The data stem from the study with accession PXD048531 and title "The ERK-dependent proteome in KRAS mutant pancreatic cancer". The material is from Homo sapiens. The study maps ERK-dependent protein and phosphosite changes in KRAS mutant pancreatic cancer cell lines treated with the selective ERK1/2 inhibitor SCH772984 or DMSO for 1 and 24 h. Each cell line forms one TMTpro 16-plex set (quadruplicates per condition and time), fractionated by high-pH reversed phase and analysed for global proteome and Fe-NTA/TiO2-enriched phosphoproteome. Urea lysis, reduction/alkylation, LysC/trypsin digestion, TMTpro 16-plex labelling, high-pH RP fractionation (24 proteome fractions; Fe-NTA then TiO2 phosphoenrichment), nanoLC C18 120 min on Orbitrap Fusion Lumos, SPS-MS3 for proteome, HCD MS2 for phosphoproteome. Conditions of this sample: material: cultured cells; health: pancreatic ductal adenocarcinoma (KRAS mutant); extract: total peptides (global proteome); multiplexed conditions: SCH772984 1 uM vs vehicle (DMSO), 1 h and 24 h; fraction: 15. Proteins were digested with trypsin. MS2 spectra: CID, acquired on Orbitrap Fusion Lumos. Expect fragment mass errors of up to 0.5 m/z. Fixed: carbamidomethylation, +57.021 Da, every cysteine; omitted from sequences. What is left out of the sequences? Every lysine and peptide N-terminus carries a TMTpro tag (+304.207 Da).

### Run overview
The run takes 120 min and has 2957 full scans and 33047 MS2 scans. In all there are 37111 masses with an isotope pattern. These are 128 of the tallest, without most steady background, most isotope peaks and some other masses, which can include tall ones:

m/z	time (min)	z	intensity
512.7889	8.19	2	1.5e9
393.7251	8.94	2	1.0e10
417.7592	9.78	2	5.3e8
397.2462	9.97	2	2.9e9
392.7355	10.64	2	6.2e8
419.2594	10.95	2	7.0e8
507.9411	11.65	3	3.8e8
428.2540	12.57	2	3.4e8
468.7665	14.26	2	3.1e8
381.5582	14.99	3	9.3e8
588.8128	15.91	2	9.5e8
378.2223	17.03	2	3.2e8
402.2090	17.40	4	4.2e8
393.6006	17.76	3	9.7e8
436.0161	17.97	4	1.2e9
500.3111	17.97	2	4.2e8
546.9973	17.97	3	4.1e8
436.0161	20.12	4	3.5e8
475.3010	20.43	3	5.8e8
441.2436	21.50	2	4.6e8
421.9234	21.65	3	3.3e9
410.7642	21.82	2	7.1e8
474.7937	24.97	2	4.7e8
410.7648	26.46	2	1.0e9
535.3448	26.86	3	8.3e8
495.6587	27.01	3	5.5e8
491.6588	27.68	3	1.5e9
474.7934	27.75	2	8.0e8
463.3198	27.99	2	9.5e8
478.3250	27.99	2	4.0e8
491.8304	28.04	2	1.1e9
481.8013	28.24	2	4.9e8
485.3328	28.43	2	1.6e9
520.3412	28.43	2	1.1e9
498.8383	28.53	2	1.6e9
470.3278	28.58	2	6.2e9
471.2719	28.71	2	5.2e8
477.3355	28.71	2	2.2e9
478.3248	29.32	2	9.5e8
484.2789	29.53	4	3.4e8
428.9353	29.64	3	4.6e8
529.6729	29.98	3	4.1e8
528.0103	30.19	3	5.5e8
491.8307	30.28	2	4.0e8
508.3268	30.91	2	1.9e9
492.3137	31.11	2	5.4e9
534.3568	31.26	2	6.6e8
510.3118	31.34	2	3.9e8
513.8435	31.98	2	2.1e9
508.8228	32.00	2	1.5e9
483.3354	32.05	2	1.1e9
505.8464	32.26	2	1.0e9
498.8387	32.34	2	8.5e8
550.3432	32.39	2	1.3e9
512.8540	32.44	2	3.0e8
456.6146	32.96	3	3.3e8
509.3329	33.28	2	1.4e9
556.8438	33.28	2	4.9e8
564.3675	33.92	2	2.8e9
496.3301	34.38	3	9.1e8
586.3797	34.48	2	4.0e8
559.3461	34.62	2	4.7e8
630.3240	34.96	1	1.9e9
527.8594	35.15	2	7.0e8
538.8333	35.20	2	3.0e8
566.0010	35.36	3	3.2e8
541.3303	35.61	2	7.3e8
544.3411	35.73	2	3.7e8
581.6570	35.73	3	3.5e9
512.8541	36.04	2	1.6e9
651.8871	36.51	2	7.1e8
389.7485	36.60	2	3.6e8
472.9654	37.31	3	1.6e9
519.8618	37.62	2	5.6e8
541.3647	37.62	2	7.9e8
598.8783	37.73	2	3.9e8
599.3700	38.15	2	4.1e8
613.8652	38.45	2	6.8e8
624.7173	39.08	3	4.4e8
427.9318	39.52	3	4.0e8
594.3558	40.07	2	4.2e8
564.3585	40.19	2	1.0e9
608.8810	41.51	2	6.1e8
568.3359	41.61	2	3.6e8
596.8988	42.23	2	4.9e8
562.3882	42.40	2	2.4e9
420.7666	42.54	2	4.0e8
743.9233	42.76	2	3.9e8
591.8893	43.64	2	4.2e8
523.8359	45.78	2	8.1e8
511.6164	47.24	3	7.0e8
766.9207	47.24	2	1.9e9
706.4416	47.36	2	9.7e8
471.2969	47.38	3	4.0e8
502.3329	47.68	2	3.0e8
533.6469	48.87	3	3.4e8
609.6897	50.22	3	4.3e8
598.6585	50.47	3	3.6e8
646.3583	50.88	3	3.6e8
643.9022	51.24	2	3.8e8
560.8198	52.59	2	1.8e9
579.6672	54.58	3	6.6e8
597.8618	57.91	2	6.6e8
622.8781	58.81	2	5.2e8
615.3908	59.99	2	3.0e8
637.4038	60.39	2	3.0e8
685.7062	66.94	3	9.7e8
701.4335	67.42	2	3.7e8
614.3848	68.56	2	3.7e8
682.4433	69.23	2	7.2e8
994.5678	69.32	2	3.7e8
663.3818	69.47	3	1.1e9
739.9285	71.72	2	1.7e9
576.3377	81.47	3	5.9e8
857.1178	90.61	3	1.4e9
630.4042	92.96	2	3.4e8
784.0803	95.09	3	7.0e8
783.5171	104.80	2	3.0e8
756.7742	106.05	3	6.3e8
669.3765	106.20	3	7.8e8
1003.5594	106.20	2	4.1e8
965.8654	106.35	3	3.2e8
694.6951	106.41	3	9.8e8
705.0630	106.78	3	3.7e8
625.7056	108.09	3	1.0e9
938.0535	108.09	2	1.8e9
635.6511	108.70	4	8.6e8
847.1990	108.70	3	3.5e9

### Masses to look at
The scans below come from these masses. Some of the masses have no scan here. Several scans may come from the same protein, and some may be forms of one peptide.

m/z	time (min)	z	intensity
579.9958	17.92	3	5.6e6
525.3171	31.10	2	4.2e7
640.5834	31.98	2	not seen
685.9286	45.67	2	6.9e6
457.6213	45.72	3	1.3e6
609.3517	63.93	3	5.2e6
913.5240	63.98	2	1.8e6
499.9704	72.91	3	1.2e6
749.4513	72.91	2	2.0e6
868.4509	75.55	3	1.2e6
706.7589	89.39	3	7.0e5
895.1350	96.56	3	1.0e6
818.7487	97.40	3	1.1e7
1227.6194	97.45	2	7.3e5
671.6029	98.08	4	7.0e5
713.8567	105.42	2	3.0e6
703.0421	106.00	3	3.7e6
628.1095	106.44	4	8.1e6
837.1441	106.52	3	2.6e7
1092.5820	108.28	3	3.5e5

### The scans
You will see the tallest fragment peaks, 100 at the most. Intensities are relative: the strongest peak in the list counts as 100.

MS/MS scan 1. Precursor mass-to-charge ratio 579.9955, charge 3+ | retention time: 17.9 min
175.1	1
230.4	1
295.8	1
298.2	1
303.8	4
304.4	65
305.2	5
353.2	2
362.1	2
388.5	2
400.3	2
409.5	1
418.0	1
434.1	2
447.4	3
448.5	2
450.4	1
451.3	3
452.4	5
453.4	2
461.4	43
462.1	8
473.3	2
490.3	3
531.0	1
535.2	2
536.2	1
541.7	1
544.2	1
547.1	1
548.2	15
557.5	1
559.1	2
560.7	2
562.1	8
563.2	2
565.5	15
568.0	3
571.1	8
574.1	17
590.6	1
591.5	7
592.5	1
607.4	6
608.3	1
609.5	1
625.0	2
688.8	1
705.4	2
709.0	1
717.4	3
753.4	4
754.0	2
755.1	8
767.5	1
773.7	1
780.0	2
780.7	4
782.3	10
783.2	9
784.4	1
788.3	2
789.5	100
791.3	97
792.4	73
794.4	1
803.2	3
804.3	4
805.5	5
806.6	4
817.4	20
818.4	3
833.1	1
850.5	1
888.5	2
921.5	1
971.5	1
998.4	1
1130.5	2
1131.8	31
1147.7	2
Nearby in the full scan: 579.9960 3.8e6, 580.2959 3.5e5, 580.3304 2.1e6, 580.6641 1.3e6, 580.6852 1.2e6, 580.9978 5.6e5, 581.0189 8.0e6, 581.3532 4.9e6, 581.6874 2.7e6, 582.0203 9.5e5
Likeliest peptide: GQTPEAGADKR [99%]
Source protein: Sperm-associated antigen 1 (SPAG1, Q07617)
Fragment annotation: y2++ 304.4 | y6-H2O++ 452.4 | y6++ 461.4 | b2 490.3 | y8-H2O++ 565.5 | b3 591.5 | b3 isotope 592.5 | y2 607.4 | y2 isotope 608.3 | y9++ 625.0 | y3-NH3 705.4 | b10++ 782.3 | b5 817.4 | b5 isotope 818.4 | b6 888.5 | b9 1131.8 | y8 1147.7

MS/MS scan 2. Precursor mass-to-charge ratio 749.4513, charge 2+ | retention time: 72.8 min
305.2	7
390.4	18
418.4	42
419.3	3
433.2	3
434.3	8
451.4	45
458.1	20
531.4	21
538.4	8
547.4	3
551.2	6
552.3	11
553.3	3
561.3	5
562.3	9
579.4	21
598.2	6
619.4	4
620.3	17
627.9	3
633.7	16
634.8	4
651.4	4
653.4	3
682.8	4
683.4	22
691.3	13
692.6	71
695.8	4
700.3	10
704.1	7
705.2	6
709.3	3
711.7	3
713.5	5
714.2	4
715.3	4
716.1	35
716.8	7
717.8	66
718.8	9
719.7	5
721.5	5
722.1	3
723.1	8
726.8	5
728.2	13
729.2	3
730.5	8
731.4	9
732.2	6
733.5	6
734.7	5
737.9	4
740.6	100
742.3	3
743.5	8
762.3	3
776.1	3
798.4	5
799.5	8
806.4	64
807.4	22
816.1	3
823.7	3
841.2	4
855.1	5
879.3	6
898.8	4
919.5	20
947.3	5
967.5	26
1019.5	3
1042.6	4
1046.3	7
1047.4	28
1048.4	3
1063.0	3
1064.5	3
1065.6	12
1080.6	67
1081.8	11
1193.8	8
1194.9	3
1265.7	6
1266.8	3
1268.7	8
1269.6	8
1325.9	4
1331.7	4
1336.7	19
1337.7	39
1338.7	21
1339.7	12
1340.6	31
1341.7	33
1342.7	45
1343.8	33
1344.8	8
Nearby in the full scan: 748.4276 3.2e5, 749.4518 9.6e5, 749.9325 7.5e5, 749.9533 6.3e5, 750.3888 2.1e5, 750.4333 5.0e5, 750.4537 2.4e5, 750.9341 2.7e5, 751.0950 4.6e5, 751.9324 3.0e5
Likeliest peptide: ILCDIQK [99%]
Source protein: Kinetochore-associated protein 1 (KNTC1, P50748)
Fragment annotation: a1 390.4 | b1 418.4 | b1 isotope 419.3 | y1-H2O 433.2 | y1-NH3 434.3 | y1 451.4 | b2 531.4 | y2-H2O 561.3 | y2-NH3 562.3 | y2 579.4 | b3 691.3 | y3 692.6 | precursor-H2O++ 740.6 | b4 806.4 | b5 919.5 | y5 967.5 | b6 1047.4 | b6 isotope 1048.4 | y6 1080.6 | y6 isotope 1081.8

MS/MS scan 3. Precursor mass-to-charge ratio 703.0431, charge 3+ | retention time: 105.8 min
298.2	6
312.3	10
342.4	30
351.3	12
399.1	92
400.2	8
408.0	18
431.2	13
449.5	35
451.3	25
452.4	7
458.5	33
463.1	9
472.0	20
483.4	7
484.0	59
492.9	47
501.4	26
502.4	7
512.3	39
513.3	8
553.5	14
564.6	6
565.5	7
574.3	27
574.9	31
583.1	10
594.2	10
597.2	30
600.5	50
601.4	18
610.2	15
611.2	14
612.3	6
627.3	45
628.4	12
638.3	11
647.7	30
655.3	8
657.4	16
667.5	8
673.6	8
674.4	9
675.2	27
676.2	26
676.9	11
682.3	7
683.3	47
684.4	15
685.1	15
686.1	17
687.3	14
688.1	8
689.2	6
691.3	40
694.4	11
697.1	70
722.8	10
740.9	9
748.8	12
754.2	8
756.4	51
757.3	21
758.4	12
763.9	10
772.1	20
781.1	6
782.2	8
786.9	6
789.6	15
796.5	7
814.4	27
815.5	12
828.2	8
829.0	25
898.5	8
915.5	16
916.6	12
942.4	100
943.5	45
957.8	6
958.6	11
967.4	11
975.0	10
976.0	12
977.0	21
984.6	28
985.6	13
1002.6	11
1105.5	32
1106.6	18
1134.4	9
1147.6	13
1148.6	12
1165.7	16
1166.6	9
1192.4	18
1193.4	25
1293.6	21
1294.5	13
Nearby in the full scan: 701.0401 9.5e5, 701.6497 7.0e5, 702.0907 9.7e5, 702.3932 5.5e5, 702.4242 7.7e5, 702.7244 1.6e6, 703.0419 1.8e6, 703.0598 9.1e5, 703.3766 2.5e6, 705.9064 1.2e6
Likeliest peptide: PVVTLTSYWEDISHR [99%]
Source protein: Myoferlin (MYOF, Q9NZM1)
Fragment annotation: y2 312.3 | y3 399.1 | y3 isotope 400.2 | b6++ 458.5 | y7++ 472.0 | b2-H2O 483.4 | b7-H2O++ 492.9 | b2 501.4 | b2 isotope 502.4 | y4 512.3 | y4 isotope 513.3 | y8++ 553.5 | y9++ 597.2 | b3 600.5 | b3 isotope 601.4 | y5 627.3 | y5 isotope 628.4 | b9-H2O++ 667.5 | precursor-H2O+++ 697.1 | b10++ 740.9 | y6 756.4 | y6 isotope 757.3 | b5-H2O 796.5 | b5 814.4 | b5 isotope 815.5 | b13++ 898.5 | b6 915.5 | y7 942.4 | y7 isotope 943.5 | b7 1002.6 | y8 1105.5 | y8 isotope 1106.6 | b8 1165.7 | b8 isotope 1166.6 | y10 1293.6 | y10 isotope 1294.5

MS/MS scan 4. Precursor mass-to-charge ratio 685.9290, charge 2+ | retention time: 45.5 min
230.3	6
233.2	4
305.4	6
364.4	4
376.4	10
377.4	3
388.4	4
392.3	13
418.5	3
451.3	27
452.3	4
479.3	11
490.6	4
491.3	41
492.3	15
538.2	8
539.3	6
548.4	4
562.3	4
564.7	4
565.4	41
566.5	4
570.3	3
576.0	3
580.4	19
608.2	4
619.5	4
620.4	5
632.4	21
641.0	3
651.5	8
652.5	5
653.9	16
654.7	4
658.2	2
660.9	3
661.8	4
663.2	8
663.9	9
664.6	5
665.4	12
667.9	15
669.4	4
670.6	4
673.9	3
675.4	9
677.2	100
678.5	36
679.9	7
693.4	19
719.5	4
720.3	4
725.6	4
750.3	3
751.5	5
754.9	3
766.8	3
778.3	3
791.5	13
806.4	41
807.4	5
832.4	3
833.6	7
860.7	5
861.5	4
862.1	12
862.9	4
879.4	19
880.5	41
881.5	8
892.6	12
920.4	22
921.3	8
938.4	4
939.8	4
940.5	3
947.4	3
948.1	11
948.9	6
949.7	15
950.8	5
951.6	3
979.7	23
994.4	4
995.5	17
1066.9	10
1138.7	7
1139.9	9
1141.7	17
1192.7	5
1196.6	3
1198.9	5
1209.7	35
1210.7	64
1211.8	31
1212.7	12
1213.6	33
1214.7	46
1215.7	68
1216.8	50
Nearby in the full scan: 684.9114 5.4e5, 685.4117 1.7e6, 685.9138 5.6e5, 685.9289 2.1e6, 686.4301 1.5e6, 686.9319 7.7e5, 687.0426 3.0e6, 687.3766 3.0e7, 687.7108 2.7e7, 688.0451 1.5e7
Likeliest peptide: SSTLINK [99%]
Source protein: Kinetochore-associated protein 1 (KNTC1, P50748)
Fragment annotation: b1 392.3 | y1 or a2 451.3 | b2 479.3 | y2-NH3 548.4 | b3-H2O 562.3 | y2 565.4 | y2 isotope 566.5 | b3 580.4 | b4-H2O 675.4 | precursor-H2O++ 677.2 | y3 678.5 | b4 693.4 | y4 791.5 | b5 806.4 | b5 isotope 807.4 | y5 892.6 | b6 920.4 | b6 isotope 921.3 | y6 979.7

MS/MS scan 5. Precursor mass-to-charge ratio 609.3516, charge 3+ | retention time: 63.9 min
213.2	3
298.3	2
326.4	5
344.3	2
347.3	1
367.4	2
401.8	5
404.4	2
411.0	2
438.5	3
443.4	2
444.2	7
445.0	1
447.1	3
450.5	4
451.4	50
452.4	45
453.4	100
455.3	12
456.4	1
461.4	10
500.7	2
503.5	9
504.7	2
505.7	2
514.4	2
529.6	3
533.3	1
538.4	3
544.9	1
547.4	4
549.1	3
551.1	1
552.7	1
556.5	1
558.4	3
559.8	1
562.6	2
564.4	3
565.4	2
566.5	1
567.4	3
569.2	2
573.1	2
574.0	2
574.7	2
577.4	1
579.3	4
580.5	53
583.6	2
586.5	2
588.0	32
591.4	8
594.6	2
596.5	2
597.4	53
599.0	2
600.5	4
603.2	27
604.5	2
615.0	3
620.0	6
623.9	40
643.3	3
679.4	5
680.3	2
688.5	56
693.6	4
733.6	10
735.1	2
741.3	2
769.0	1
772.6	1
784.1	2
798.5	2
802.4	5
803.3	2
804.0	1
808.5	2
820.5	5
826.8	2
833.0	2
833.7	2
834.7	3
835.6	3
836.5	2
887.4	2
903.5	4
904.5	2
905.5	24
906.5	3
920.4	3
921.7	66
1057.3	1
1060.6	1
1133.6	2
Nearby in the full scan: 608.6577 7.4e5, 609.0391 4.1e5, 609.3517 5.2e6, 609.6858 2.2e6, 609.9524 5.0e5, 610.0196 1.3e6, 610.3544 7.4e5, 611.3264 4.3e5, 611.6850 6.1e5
Likeliest peptide: VTVESTPDLEK [99%]
Source protein: Ensconsin (MAP7, Q14244)
Fragment annotation: b5++ 411.0 | y1 451.4 | y5++ 453.4 | b6++ 461.4 | y7++ 547.4 | b8-H2O++ 558.4 | b8++ 567.4 | y2 580.5 | b3-H2O 586.5 | b9-H2O++ 615.0 | b9++ 623.9 | b10++ 688.5 | y3 693.6 | b4 733.6 | b5 820.5 | y5 905.5 | y5 isotope 906.5 | b6 921.7 | b8 1133.6

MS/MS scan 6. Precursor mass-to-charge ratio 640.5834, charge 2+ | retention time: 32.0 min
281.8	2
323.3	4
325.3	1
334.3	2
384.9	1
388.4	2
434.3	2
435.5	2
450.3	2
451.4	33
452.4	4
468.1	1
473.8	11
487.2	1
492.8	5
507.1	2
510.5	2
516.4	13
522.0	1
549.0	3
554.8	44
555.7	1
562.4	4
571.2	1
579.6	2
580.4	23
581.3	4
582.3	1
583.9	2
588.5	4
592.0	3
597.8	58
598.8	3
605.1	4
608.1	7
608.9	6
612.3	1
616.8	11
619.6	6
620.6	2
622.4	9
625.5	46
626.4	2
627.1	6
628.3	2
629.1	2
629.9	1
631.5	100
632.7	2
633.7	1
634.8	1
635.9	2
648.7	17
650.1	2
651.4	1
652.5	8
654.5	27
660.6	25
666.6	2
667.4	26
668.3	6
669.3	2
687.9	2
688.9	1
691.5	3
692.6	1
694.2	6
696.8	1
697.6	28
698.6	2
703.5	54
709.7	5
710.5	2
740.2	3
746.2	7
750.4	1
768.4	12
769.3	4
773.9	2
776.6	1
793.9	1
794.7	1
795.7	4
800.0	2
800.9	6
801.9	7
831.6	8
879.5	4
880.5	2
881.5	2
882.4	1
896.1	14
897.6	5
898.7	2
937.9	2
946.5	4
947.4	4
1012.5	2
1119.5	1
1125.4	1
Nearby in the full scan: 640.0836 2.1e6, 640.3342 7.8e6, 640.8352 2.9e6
Likeliest peptide: no confident match

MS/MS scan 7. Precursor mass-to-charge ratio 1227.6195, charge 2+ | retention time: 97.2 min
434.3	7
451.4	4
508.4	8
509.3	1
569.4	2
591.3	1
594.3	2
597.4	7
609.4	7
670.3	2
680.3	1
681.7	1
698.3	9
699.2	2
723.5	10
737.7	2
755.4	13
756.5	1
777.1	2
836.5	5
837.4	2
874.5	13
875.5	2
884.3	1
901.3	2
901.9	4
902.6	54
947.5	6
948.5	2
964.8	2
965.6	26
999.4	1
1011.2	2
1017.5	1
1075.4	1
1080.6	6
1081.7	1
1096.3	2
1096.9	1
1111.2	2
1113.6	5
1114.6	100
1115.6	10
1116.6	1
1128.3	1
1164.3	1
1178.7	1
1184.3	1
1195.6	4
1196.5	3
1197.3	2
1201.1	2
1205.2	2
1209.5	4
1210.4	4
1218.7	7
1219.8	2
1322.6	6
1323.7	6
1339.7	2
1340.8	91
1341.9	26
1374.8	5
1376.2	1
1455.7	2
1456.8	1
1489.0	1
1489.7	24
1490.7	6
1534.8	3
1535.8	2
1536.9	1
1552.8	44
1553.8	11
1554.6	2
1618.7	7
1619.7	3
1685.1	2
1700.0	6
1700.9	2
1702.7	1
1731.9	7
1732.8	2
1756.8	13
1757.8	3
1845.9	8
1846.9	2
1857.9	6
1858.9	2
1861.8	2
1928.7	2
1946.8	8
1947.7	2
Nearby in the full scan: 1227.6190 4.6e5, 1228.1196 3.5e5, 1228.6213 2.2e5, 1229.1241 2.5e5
Likeliest peptide: EYTGFPDPYDELNTGK [99%]
Source protein: Myoferlin (MYOF, Q9NZM1)
Fragment annotation: y1 451.4 | y2 508.4 | y2 isotope 509.3 | b2 597.4 | y3 609.4 | b3 698.3 | b3 isotope 699.2 | y4 723.5 | b4 755.4 | b4 isotope 756.5 | y11++ 777.1 | y5 836.5 | y5 isotope 837.4 | a5 874.5 | b5 902.6 | y6-H2O 947.5 | y6 965.6 | y7 1080.6 | y7 isotope 1081.7 | b7 1114.6 | b7 isotope 1115.6 | precursor-H2O++ 1218.7 | y9-H2O 1322.6 | y9 1340.8 | y9 isotope 1341.9 | b9 1374.8 | y10 1455.7 | y10 isotope 1456.8 | b10 1489.7 | b10 isotope 1490.7 | y11-H2O 1534.8 | y11 1552.8 | y11 isotope 1553.8 | b11 1618.7 | b11 isotope 1619.7 | y12 1700.0 | y12 isotope 1700.9 | b12 1731.9 | b12 isotope 1732.8 | y13 1756.8 | y13 isotope 1757.8 | b13 1845.9 | b13 isotope 1846.9 | y14 1857.9 | y14 isotope 1858.9 | b14 1946.8 | b14 isotope 1947.7

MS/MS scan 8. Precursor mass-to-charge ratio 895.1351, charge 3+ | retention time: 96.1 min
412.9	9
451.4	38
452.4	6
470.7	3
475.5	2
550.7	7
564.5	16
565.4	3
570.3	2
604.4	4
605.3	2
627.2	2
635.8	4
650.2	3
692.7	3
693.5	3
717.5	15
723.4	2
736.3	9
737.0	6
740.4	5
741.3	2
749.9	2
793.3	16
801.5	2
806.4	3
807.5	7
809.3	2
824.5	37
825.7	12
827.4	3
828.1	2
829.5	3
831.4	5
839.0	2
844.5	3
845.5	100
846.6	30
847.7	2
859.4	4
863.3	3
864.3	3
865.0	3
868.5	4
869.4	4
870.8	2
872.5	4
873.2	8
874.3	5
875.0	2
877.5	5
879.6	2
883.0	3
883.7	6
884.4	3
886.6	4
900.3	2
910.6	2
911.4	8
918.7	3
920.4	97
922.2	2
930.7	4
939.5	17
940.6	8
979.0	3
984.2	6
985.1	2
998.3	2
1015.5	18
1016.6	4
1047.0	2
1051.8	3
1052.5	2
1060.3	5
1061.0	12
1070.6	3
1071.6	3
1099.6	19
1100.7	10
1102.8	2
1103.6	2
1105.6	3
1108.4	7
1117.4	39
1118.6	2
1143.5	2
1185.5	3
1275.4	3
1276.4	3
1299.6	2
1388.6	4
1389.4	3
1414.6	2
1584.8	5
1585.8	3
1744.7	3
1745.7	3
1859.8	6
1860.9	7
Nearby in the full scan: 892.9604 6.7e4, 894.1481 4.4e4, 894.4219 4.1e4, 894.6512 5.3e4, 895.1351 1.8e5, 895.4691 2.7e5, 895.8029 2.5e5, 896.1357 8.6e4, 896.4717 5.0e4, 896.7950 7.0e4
Likeliest peptide: GLELQPQDNN[+0.9840]GLCDPYIK [95%]
Source protein: Myoferlin (MYOF, Q9NZM1)
Fragment annotation: y4++ 412.9 | y1 451.4 | y1 isotope 452.4 | y2 564.5 | y2 isotope 565.4 | b3 604.4 | b3 isotope 605.3 | b4 717.5 | b11++ 736.3 | y10++ 749.9 | b12++ 793.3 | y4 824.5 | y4 isotope 825.7 | b5 845.5 | b5 isotope 846.6 | b13++ 873.2 | y13++ 920.4 | y5 939.5 | y5 isotope 940.6 | b15++ 979.0 | y14++ 984.2 | b7 1070.6 | y6 1099.6 | y6 isotope 1100.7 | b17++ 1117.4 | b12 1584.8 | b12 isotope 1585.8

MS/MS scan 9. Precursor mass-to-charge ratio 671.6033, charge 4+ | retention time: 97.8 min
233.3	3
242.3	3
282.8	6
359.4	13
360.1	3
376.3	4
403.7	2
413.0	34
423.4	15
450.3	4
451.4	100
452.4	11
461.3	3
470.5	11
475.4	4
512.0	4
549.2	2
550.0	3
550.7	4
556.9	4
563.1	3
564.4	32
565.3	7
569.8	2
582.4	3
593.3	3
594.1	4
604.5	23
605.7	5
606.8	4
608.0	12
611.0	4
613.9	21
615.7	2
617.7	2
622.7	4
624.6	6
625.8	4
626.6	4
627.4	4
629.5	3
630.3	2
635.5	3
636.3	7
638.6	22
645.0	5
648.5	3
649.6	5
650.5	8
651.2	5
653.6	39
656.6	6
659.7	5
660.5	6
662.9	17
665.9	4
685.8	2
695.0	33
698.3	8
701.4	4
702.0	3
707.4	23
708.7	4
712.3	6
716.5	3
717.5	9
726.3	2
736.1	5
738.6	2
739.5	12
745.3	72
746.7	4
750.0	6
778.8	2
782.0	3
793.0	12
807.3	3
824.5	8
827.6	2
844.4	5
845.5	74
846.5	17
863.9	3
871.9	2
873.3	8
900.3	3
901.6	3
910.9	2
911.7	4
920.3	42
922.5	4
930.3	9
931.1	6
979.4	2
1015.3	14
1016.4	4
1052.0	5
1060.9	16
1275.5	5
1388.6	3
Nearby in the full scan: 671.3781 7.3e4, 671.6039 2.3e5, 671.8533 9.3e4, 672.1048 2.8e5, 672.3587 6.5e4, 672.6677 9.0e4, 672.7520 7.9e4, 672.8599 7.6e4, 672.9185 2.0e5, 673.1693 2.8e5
The same neutral mass as scan 8, at another charge, but 2 min later. The peaks in common include that scan's b5, b12++, y1, y2, y4, y4++, y10++ and y13++.
Likeliest peptide: GLELQPQDNN[+0.9840]GLCDPYIK [90%]; GLELQPQDN[+0.9840]NGLCDPYIK [10%]
Source protein: Myoferlin (MYOF, Q9NZM1)
Fragment annotation under the best match: b4++ 359.4 | y4++ 413.0 | b5++ 423.4 | y1 451.4 | y1 isotope 452.4 | y5++ 470.5 | b2 475.4 | y2 564.4 | y2 isotope 565.3 | b3 604.5 | b3 isotope 605.7 | b4 717.5 | y10++ 750.0 | b12++ 793.0 | y4 824.5 | b5 845.5 | b5 isotope 846.5 | y13++ 920.3 | b14++ 930.3 | b16++ 1060.9

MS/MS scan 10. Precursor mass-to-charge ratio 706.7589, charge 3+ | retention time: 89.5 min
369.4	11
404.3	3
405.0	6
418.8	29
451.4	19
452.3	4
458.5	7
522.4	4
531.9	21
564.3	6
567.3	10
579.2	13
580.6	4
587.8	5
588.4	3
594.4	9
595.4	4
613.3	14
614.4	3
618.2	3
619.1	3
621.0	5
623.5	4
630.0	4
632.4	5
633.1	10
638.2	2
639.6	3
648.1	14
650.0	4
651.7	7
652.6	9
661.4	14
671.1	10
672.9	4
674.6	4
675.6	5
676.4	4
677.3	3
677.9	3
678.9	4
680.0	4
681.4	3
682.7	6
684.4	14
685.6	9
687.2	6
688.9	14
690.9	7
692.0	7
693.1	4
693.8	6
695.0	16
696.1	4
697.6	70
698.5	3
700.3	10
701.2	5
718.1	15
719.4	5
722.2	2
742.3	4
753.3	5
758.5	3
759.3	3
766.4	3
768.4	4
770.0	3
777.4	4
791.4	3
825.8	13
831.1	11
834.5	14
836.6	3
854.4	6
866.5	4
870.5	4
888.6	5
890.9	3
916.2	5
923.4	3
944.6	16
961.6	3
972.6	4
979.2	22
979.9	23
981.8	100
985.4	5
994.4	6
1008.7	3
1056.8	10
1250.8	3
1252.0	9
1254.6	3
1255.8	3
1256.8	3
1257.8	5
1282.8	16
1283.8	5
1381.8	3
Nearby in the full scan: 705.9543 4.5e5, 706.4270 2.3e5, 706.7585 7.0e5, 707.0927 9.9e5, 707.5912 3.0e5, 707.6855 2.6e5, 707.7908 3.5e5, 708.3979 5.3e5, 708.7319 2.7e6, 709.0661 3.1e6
Likeliest peptide: KVPEAMGLPEAVLR [99%]
Source protein: Inositol 1,4,5-trisphosphate receptor-interacting protein (ITPRIP, Q8IWB1)
Fragment annotation: y3-H2O or b1++ 369.4 | b2++ or y8-H2O++ 418.8 | b4++ 531.9 | b5++ 567.3 | b6++ or y12-H2O++ 633.1 | b7-H2O++ 652.6 | b7++ 661.4 | y6 684.4 | b8++ 718.1 | b10++ 831.1 | y8 854.4 | y10 1056.8 | y12 1282.8 | y12 isotope 1283.8 | y13 1381.8

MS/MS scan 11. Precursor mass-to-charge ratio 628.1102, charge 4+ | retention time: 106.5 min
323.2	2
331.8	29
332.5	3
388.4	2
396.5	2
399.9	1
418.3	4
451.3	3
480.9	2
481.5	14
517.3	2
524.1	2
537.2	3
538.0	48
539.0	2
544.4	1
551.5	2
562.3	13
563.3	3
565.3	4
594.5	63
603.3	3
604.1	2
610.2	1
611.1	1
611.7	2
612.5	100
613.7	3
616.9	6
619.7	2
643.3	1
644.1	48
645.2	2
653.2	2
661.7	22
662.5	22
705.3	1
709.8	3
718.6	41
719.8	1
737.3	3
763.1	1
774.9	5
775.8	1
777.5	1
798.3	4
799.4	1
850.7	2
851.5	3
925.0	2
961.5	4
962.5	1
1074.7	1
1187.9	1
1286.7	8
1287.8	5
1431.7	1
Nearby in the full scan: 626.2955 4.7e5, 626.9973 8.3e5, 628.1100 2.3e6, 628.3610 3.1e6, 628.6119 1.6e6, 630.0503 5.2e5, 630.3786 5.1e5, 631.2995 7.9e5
Likeliest peptide: LPPGEYILVPSTFEPNK [99%]
Source protein: Calpain-2 catalytic subunit (CAPN2, P17655)
Fragment annotation: y3++ 331.8 | b1 418.3 | y1 451.3 | b6++ 481.5 | b7++ 538.0 | y2 565.3 | b8++ 594.5 | y8-H2O++ 603.3 | y8++ or b3 612.5 | b9++ 644.1 | y9++ 661.7 | y10++ 718.6 | y11++ 774.9 | b5 798.3 | b5 isotope 799.4 | b6 961.5 | b6 isotope 962.5 | b9 1286.7 | b9 isotope 1287.8

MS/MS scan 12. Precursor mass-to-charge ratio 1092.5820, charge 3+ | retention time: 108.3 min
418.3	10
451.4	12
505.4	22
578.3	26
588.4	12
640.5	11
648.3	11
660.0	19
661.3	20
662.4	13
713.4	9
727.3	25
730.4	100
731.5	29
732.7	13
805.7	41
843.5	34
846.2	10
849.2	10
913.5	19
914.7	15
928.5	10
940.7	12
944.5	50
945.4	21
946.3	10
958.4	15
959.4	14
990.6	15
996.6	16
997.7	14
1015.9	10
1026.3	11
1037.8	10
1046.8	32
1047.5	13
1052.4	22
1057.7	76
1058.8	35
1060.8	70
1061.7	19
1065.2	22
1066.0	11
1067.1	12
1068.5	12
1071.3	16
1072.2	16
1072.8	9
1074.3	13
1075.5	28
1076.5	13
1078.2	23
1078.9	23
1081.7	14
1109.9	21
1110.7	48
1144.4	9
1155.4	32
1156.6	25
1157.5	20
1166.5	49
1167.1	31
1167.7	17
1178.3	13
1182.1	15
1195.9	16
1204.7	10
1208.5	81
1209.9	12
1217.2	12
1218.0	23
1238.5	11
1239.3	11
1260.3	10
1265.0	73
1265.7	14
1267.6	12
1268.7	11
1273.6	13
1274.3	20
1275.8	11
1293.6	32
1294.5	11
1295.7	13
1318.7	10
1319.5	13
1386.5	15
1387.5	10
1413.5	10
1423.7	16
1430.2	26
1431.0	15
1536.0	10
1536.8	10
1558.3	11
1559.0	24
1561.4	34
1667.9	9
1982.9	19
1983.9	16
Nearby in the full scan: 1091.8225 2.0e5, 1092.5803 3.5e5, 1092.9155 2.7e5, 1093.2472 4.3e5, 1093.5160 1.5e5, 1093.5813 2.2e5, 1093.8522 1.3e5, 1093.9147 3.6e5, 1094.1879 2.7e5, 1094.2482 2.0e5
Likeliest peptide: ISPPVDLEYQYMLEHVITLPSAAQTR [99%]
Source protein: Kinetochore-associated protein 1 (KNTC1, P50748)
Fragment annotation: b1 418.3 | b2 505.4 | y7 730.4 | y7 isotope 731.5 | y8 843.5 | b6 913.5 | y9 944.5 | y9 isotope 945.4 | y10 1057.7 | y10 isotope 1058.8 | b15++ 1060.8 | b8 1155.4 | b17++ 1166.5 | y20++ 1182.1 | b18++ 1217.2 | b19++ 1273.6 | y12 1293.6 | y12 isotope 1294.5 | b9 1318.7 | y24++ 1386.5 | y25++ 1430.2 | y14 1536.0 | y14 isotope 1536.8 | b14 1982.9 | b14 isotope 1983.9

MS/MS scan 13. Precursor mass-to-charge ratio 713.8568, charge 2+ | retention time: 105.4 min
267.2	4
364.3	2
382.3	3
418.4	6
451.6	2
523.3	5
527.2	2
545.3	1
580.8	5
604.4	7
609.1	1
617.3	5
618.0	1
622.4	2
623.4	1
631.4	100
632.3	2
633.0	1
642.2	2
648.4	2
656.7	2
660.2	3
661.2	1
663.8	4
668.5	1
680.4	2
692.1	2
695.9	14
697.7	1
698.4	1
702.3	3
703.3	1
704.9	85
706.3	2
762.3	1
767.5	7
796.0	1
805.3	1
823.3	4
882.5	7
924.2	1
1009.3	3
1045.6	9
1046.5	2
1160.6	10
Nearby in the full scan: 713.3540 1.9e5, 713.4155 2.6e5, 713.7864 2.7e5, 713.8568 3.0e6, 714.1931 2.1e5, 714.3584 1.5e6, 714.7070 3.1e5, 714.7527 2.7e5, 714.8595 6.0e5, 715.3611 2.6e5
Likeliest peptide: ISVYDYDTF [99%]
Source protein: Myoferlin (MYOF, Q9NZM1)
Fragment annotation: y2 267.2 | y3 382.3 | b1 418.4 | b3 604.4 | y5 660.2 | y5 isotope 661.2 | precursor-H2O++ 704.9 | b4 767.5 | y6 823.3 | b5 882.5 | y8 1009.3 | b6 1045.6 | b6 isotope 1046.5 | b7 1160.6

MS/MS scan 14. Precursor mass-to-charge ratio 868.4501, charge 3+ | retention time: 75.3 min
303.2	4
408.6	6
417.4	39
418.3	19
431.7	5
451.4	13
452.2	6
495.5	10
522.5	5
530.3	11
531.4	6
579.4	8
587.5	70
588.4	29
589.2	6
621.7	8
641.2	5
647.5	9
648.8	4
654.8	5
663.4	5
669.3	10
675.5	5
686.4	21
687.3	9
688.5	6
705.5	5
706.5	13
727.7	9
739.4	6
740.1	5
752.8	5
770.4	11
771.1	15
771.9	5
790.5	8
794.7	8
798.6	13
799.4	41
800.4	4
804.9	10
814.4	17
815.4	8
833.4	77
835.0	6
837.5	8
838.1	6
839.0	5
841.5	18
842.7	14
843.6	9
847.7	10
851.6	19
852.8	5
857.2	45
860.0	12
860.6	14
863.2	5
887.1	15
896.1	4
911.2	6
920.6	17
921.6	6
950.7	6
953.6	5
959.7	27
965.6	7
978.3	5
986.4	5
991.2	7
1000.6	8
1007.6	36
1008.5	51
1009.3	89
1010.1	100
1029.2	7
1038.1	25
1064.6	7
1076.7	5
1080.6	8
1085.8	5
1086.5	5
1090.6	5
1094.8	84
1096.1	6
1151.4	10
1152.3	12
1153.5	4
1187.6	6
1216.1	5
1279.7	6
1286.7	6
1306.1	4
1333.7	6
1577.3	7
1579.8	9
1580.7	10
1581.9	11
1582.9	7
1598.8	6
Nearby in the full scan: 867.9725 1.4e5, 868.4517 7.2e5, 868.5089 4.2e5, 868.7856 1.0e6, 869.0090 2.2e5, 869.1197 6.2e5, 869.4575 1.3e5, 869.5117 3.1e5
Likeliest peptide: LLGSSASSPGYQSSYQVGINQR [99%]
Source protein: CTTNBP2 N-terminal-like protein (CTTNBP2NL, Q9P2B4)
Fragment annotation: y2 303.2 | y3 or b6++ 417.4 | y4 530.3 | y5 587.5 | y6-NH3 669.3 | b4 675.5 | y6 686.4 | y6 isotope 687.3 | b13++ 770.4 | b14-H2O++ 804.9 | y7 814.4 | b6 833.4 | b7 920.6 | b16++ 959.7 | b8 1007.6 | y19++ 1008.5 | b17++ 1009.3 | y9 1064.6 | b9-H2O 1086.5 | y10 or b20++ 1151.4 | y11 1279.7 | y14-NH3 1579.8 | y14-NH3 isotope 1580.7

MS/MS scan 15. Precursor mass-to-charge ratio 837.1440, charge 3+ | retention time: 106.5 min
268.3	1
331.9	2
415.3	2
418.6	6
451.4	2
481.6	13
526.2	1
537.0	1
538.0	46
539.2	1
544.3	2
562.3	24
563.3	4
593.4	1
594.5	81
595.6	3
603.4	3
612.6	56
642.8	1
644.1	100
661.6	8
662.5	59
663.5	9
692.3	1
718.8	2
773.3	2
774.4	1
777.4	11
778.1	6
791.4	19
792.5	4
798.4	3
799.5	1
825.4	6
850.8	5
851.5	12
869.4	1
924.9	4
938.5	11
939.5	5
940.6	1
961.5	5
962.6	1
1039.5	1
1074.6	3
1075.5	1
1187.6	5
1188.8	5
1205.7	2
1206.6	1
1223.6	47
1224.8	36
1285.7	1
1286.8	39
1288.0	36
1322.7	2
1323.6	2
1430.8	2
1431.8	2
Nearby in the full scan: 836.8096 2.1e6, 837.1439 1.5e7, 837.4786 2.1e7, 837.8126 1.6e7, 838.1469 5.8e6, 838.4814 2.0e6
Same neutral mass as scan 11, in a different charge state and at about the same time. Shared peaks include scan 11's b5, b6, b6++, b7++, b8++, b9, b9++ and y10++.
Likeliest peptide: LPPGEYILVPSTFEPNK [99%]
Source protein: Calpain-2 catalytic subunit (CAPN2, P17655)
Fragment annotation: b6++ 481.6 | b7++ 538.0 | b8++ 594.5 | y8-H2O++ 603.4 | y8++ 612.6 | b9++ 644.1 | y3 662.5 | y3 isotope 663.5 | y10++ 718.8 | b12-H2O++ 777.4 | y4 791.4 | y4 isotope 792.5 | b5 798.4 | b5 isotope 799.5 | y5 938.5 | y5 isotope 939.5 | b6 961.5 | b6 isotope 962.6 | b7 1074.6 | b7 isotope 1075.5 | b8 1187.6 | y8-H2O 1205.7 | y8-H2O isotope 1206.6 | y8 1223.6 | b9 1286.8 | b9 isotope 1288.0

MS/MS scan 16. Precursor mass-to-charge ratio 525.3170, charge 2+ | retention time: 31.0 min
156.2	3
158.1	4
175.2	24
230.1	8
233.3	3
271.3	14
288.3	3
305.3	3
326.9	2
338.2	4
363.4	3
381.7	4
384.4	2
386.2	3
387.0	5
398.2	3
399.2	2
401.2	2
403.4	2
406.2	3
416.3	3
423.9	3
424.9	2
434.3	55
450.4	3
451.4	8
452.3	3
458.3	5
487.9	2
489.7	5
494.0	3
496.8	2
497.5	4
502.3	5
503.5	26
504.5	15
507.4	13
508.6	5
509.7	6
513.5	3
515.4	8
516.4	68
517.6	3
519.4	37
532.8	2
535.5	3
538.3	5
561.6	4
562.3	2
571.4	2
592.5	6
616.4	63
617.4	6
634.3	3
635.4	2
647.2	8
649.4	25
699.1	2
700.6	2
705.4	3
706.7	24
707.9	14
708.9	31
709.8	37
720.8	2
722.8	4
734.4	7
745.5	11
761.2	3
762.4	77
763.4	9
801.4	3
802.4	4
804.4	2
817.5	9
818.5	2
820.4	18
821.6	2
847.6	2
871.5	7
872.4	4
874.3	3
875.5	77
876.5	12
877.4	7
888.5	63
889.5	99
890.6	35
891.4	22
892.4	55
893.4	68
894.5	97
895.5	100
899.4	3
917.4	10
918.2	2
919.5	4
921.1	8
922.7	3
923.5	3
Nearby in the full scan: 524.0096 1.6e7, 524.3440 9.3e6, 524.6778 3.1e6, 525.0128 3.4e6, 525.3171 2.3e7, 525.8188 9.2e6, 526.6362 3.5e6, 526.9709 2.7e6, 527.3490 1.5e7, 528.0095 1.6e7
Likeliest peptide: ETGGILR [95%]
Source protein: Structural maintenance of chromosomes protein 2 (SMC2, O95347)
Fragment annotation: y1-NH3 158.1 | y1 175.2 | y2 288.3 | y3 401.2 | b1 434.3 | y4 458.3 | a2 507.4 | y5 515.4 | precursor-H2O++ 516.4 | b3 592.5 | y6 616.4 | y6 isotope 617.4 | b4 649.4 | b5 762.4 | b5 isotope 763.4 | a6 847.6 | b6 875.5 | b6 isotope 876.5

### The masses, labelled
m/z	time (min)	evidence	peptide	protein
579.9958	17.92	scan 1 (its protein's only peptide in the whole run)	GQTPEAGADKR	SPAG1 (rests on one peptide)
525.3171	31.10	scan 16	ETGGILR	SMC2
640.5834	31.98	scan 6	unlabelled	-
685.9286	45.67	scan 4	SSTLINK	KNTC1
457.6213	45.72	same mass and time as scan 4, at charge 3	SSTLINK	KNTC1
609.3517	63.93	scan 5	VTVESTPDLEK	MAP7
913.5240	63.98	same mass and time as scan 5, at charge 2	VTVESTPDLEK	MAP7
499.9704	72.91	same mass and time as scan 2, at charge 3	ILCDIQK	KNTC1
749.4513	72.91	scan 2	ILCDIQK	KNTC1
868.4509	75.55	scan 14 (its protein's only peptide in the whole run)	LLGSSASSPGYQSSYQVGINQR	CTTNBP2NL (rests on one peptide)
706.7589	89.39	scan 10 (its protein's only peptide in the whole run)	KVPEAMGLPEAVLR	ITPRIP (rests on one peptide)
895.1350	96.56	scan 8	GLELQPQDNN[+0.9840]GLCDPYIK	MYOF
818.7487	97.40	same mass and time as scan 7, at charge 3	EYTGFPDPYDELNTGK	MYOF
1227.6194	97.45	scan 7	EYTGFPDPYDELNTGK	MYOF
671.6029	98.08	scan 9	GLELQPQDNN[+0.9840]GLCDPYIK (site uncertain)	MYOF
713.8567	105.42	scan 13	ISVYDYDTF	MYOF
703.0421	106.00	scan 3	PVVTLTSYWEDISHR	MYOF
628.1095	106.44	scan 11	LPPGEYILVPSTFEPNK	CAPN2
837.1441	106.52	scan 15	LPPGEYILVPSTFEPNK	CAPN2
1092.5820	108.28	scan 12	ISPPVDLEYQYMLEHVITLPSAAQTR	KNTC1

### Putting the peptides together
- Scans 2, 4 and 12: 3 peptides of Kinetochore-associated protein 1 (KNTC1, P50748). These scans cover residues 965-971, 1565-1590 and 1659-1665 of its 2209 residues.
- Scans 3, 7, 8, 9 and 13: 4 peptides of Myoferlin (MYOF, Q9NZM1). These scans cover residues 512-527, 639-653, 1562-1579 and 1620-1628 of its 2061 residues.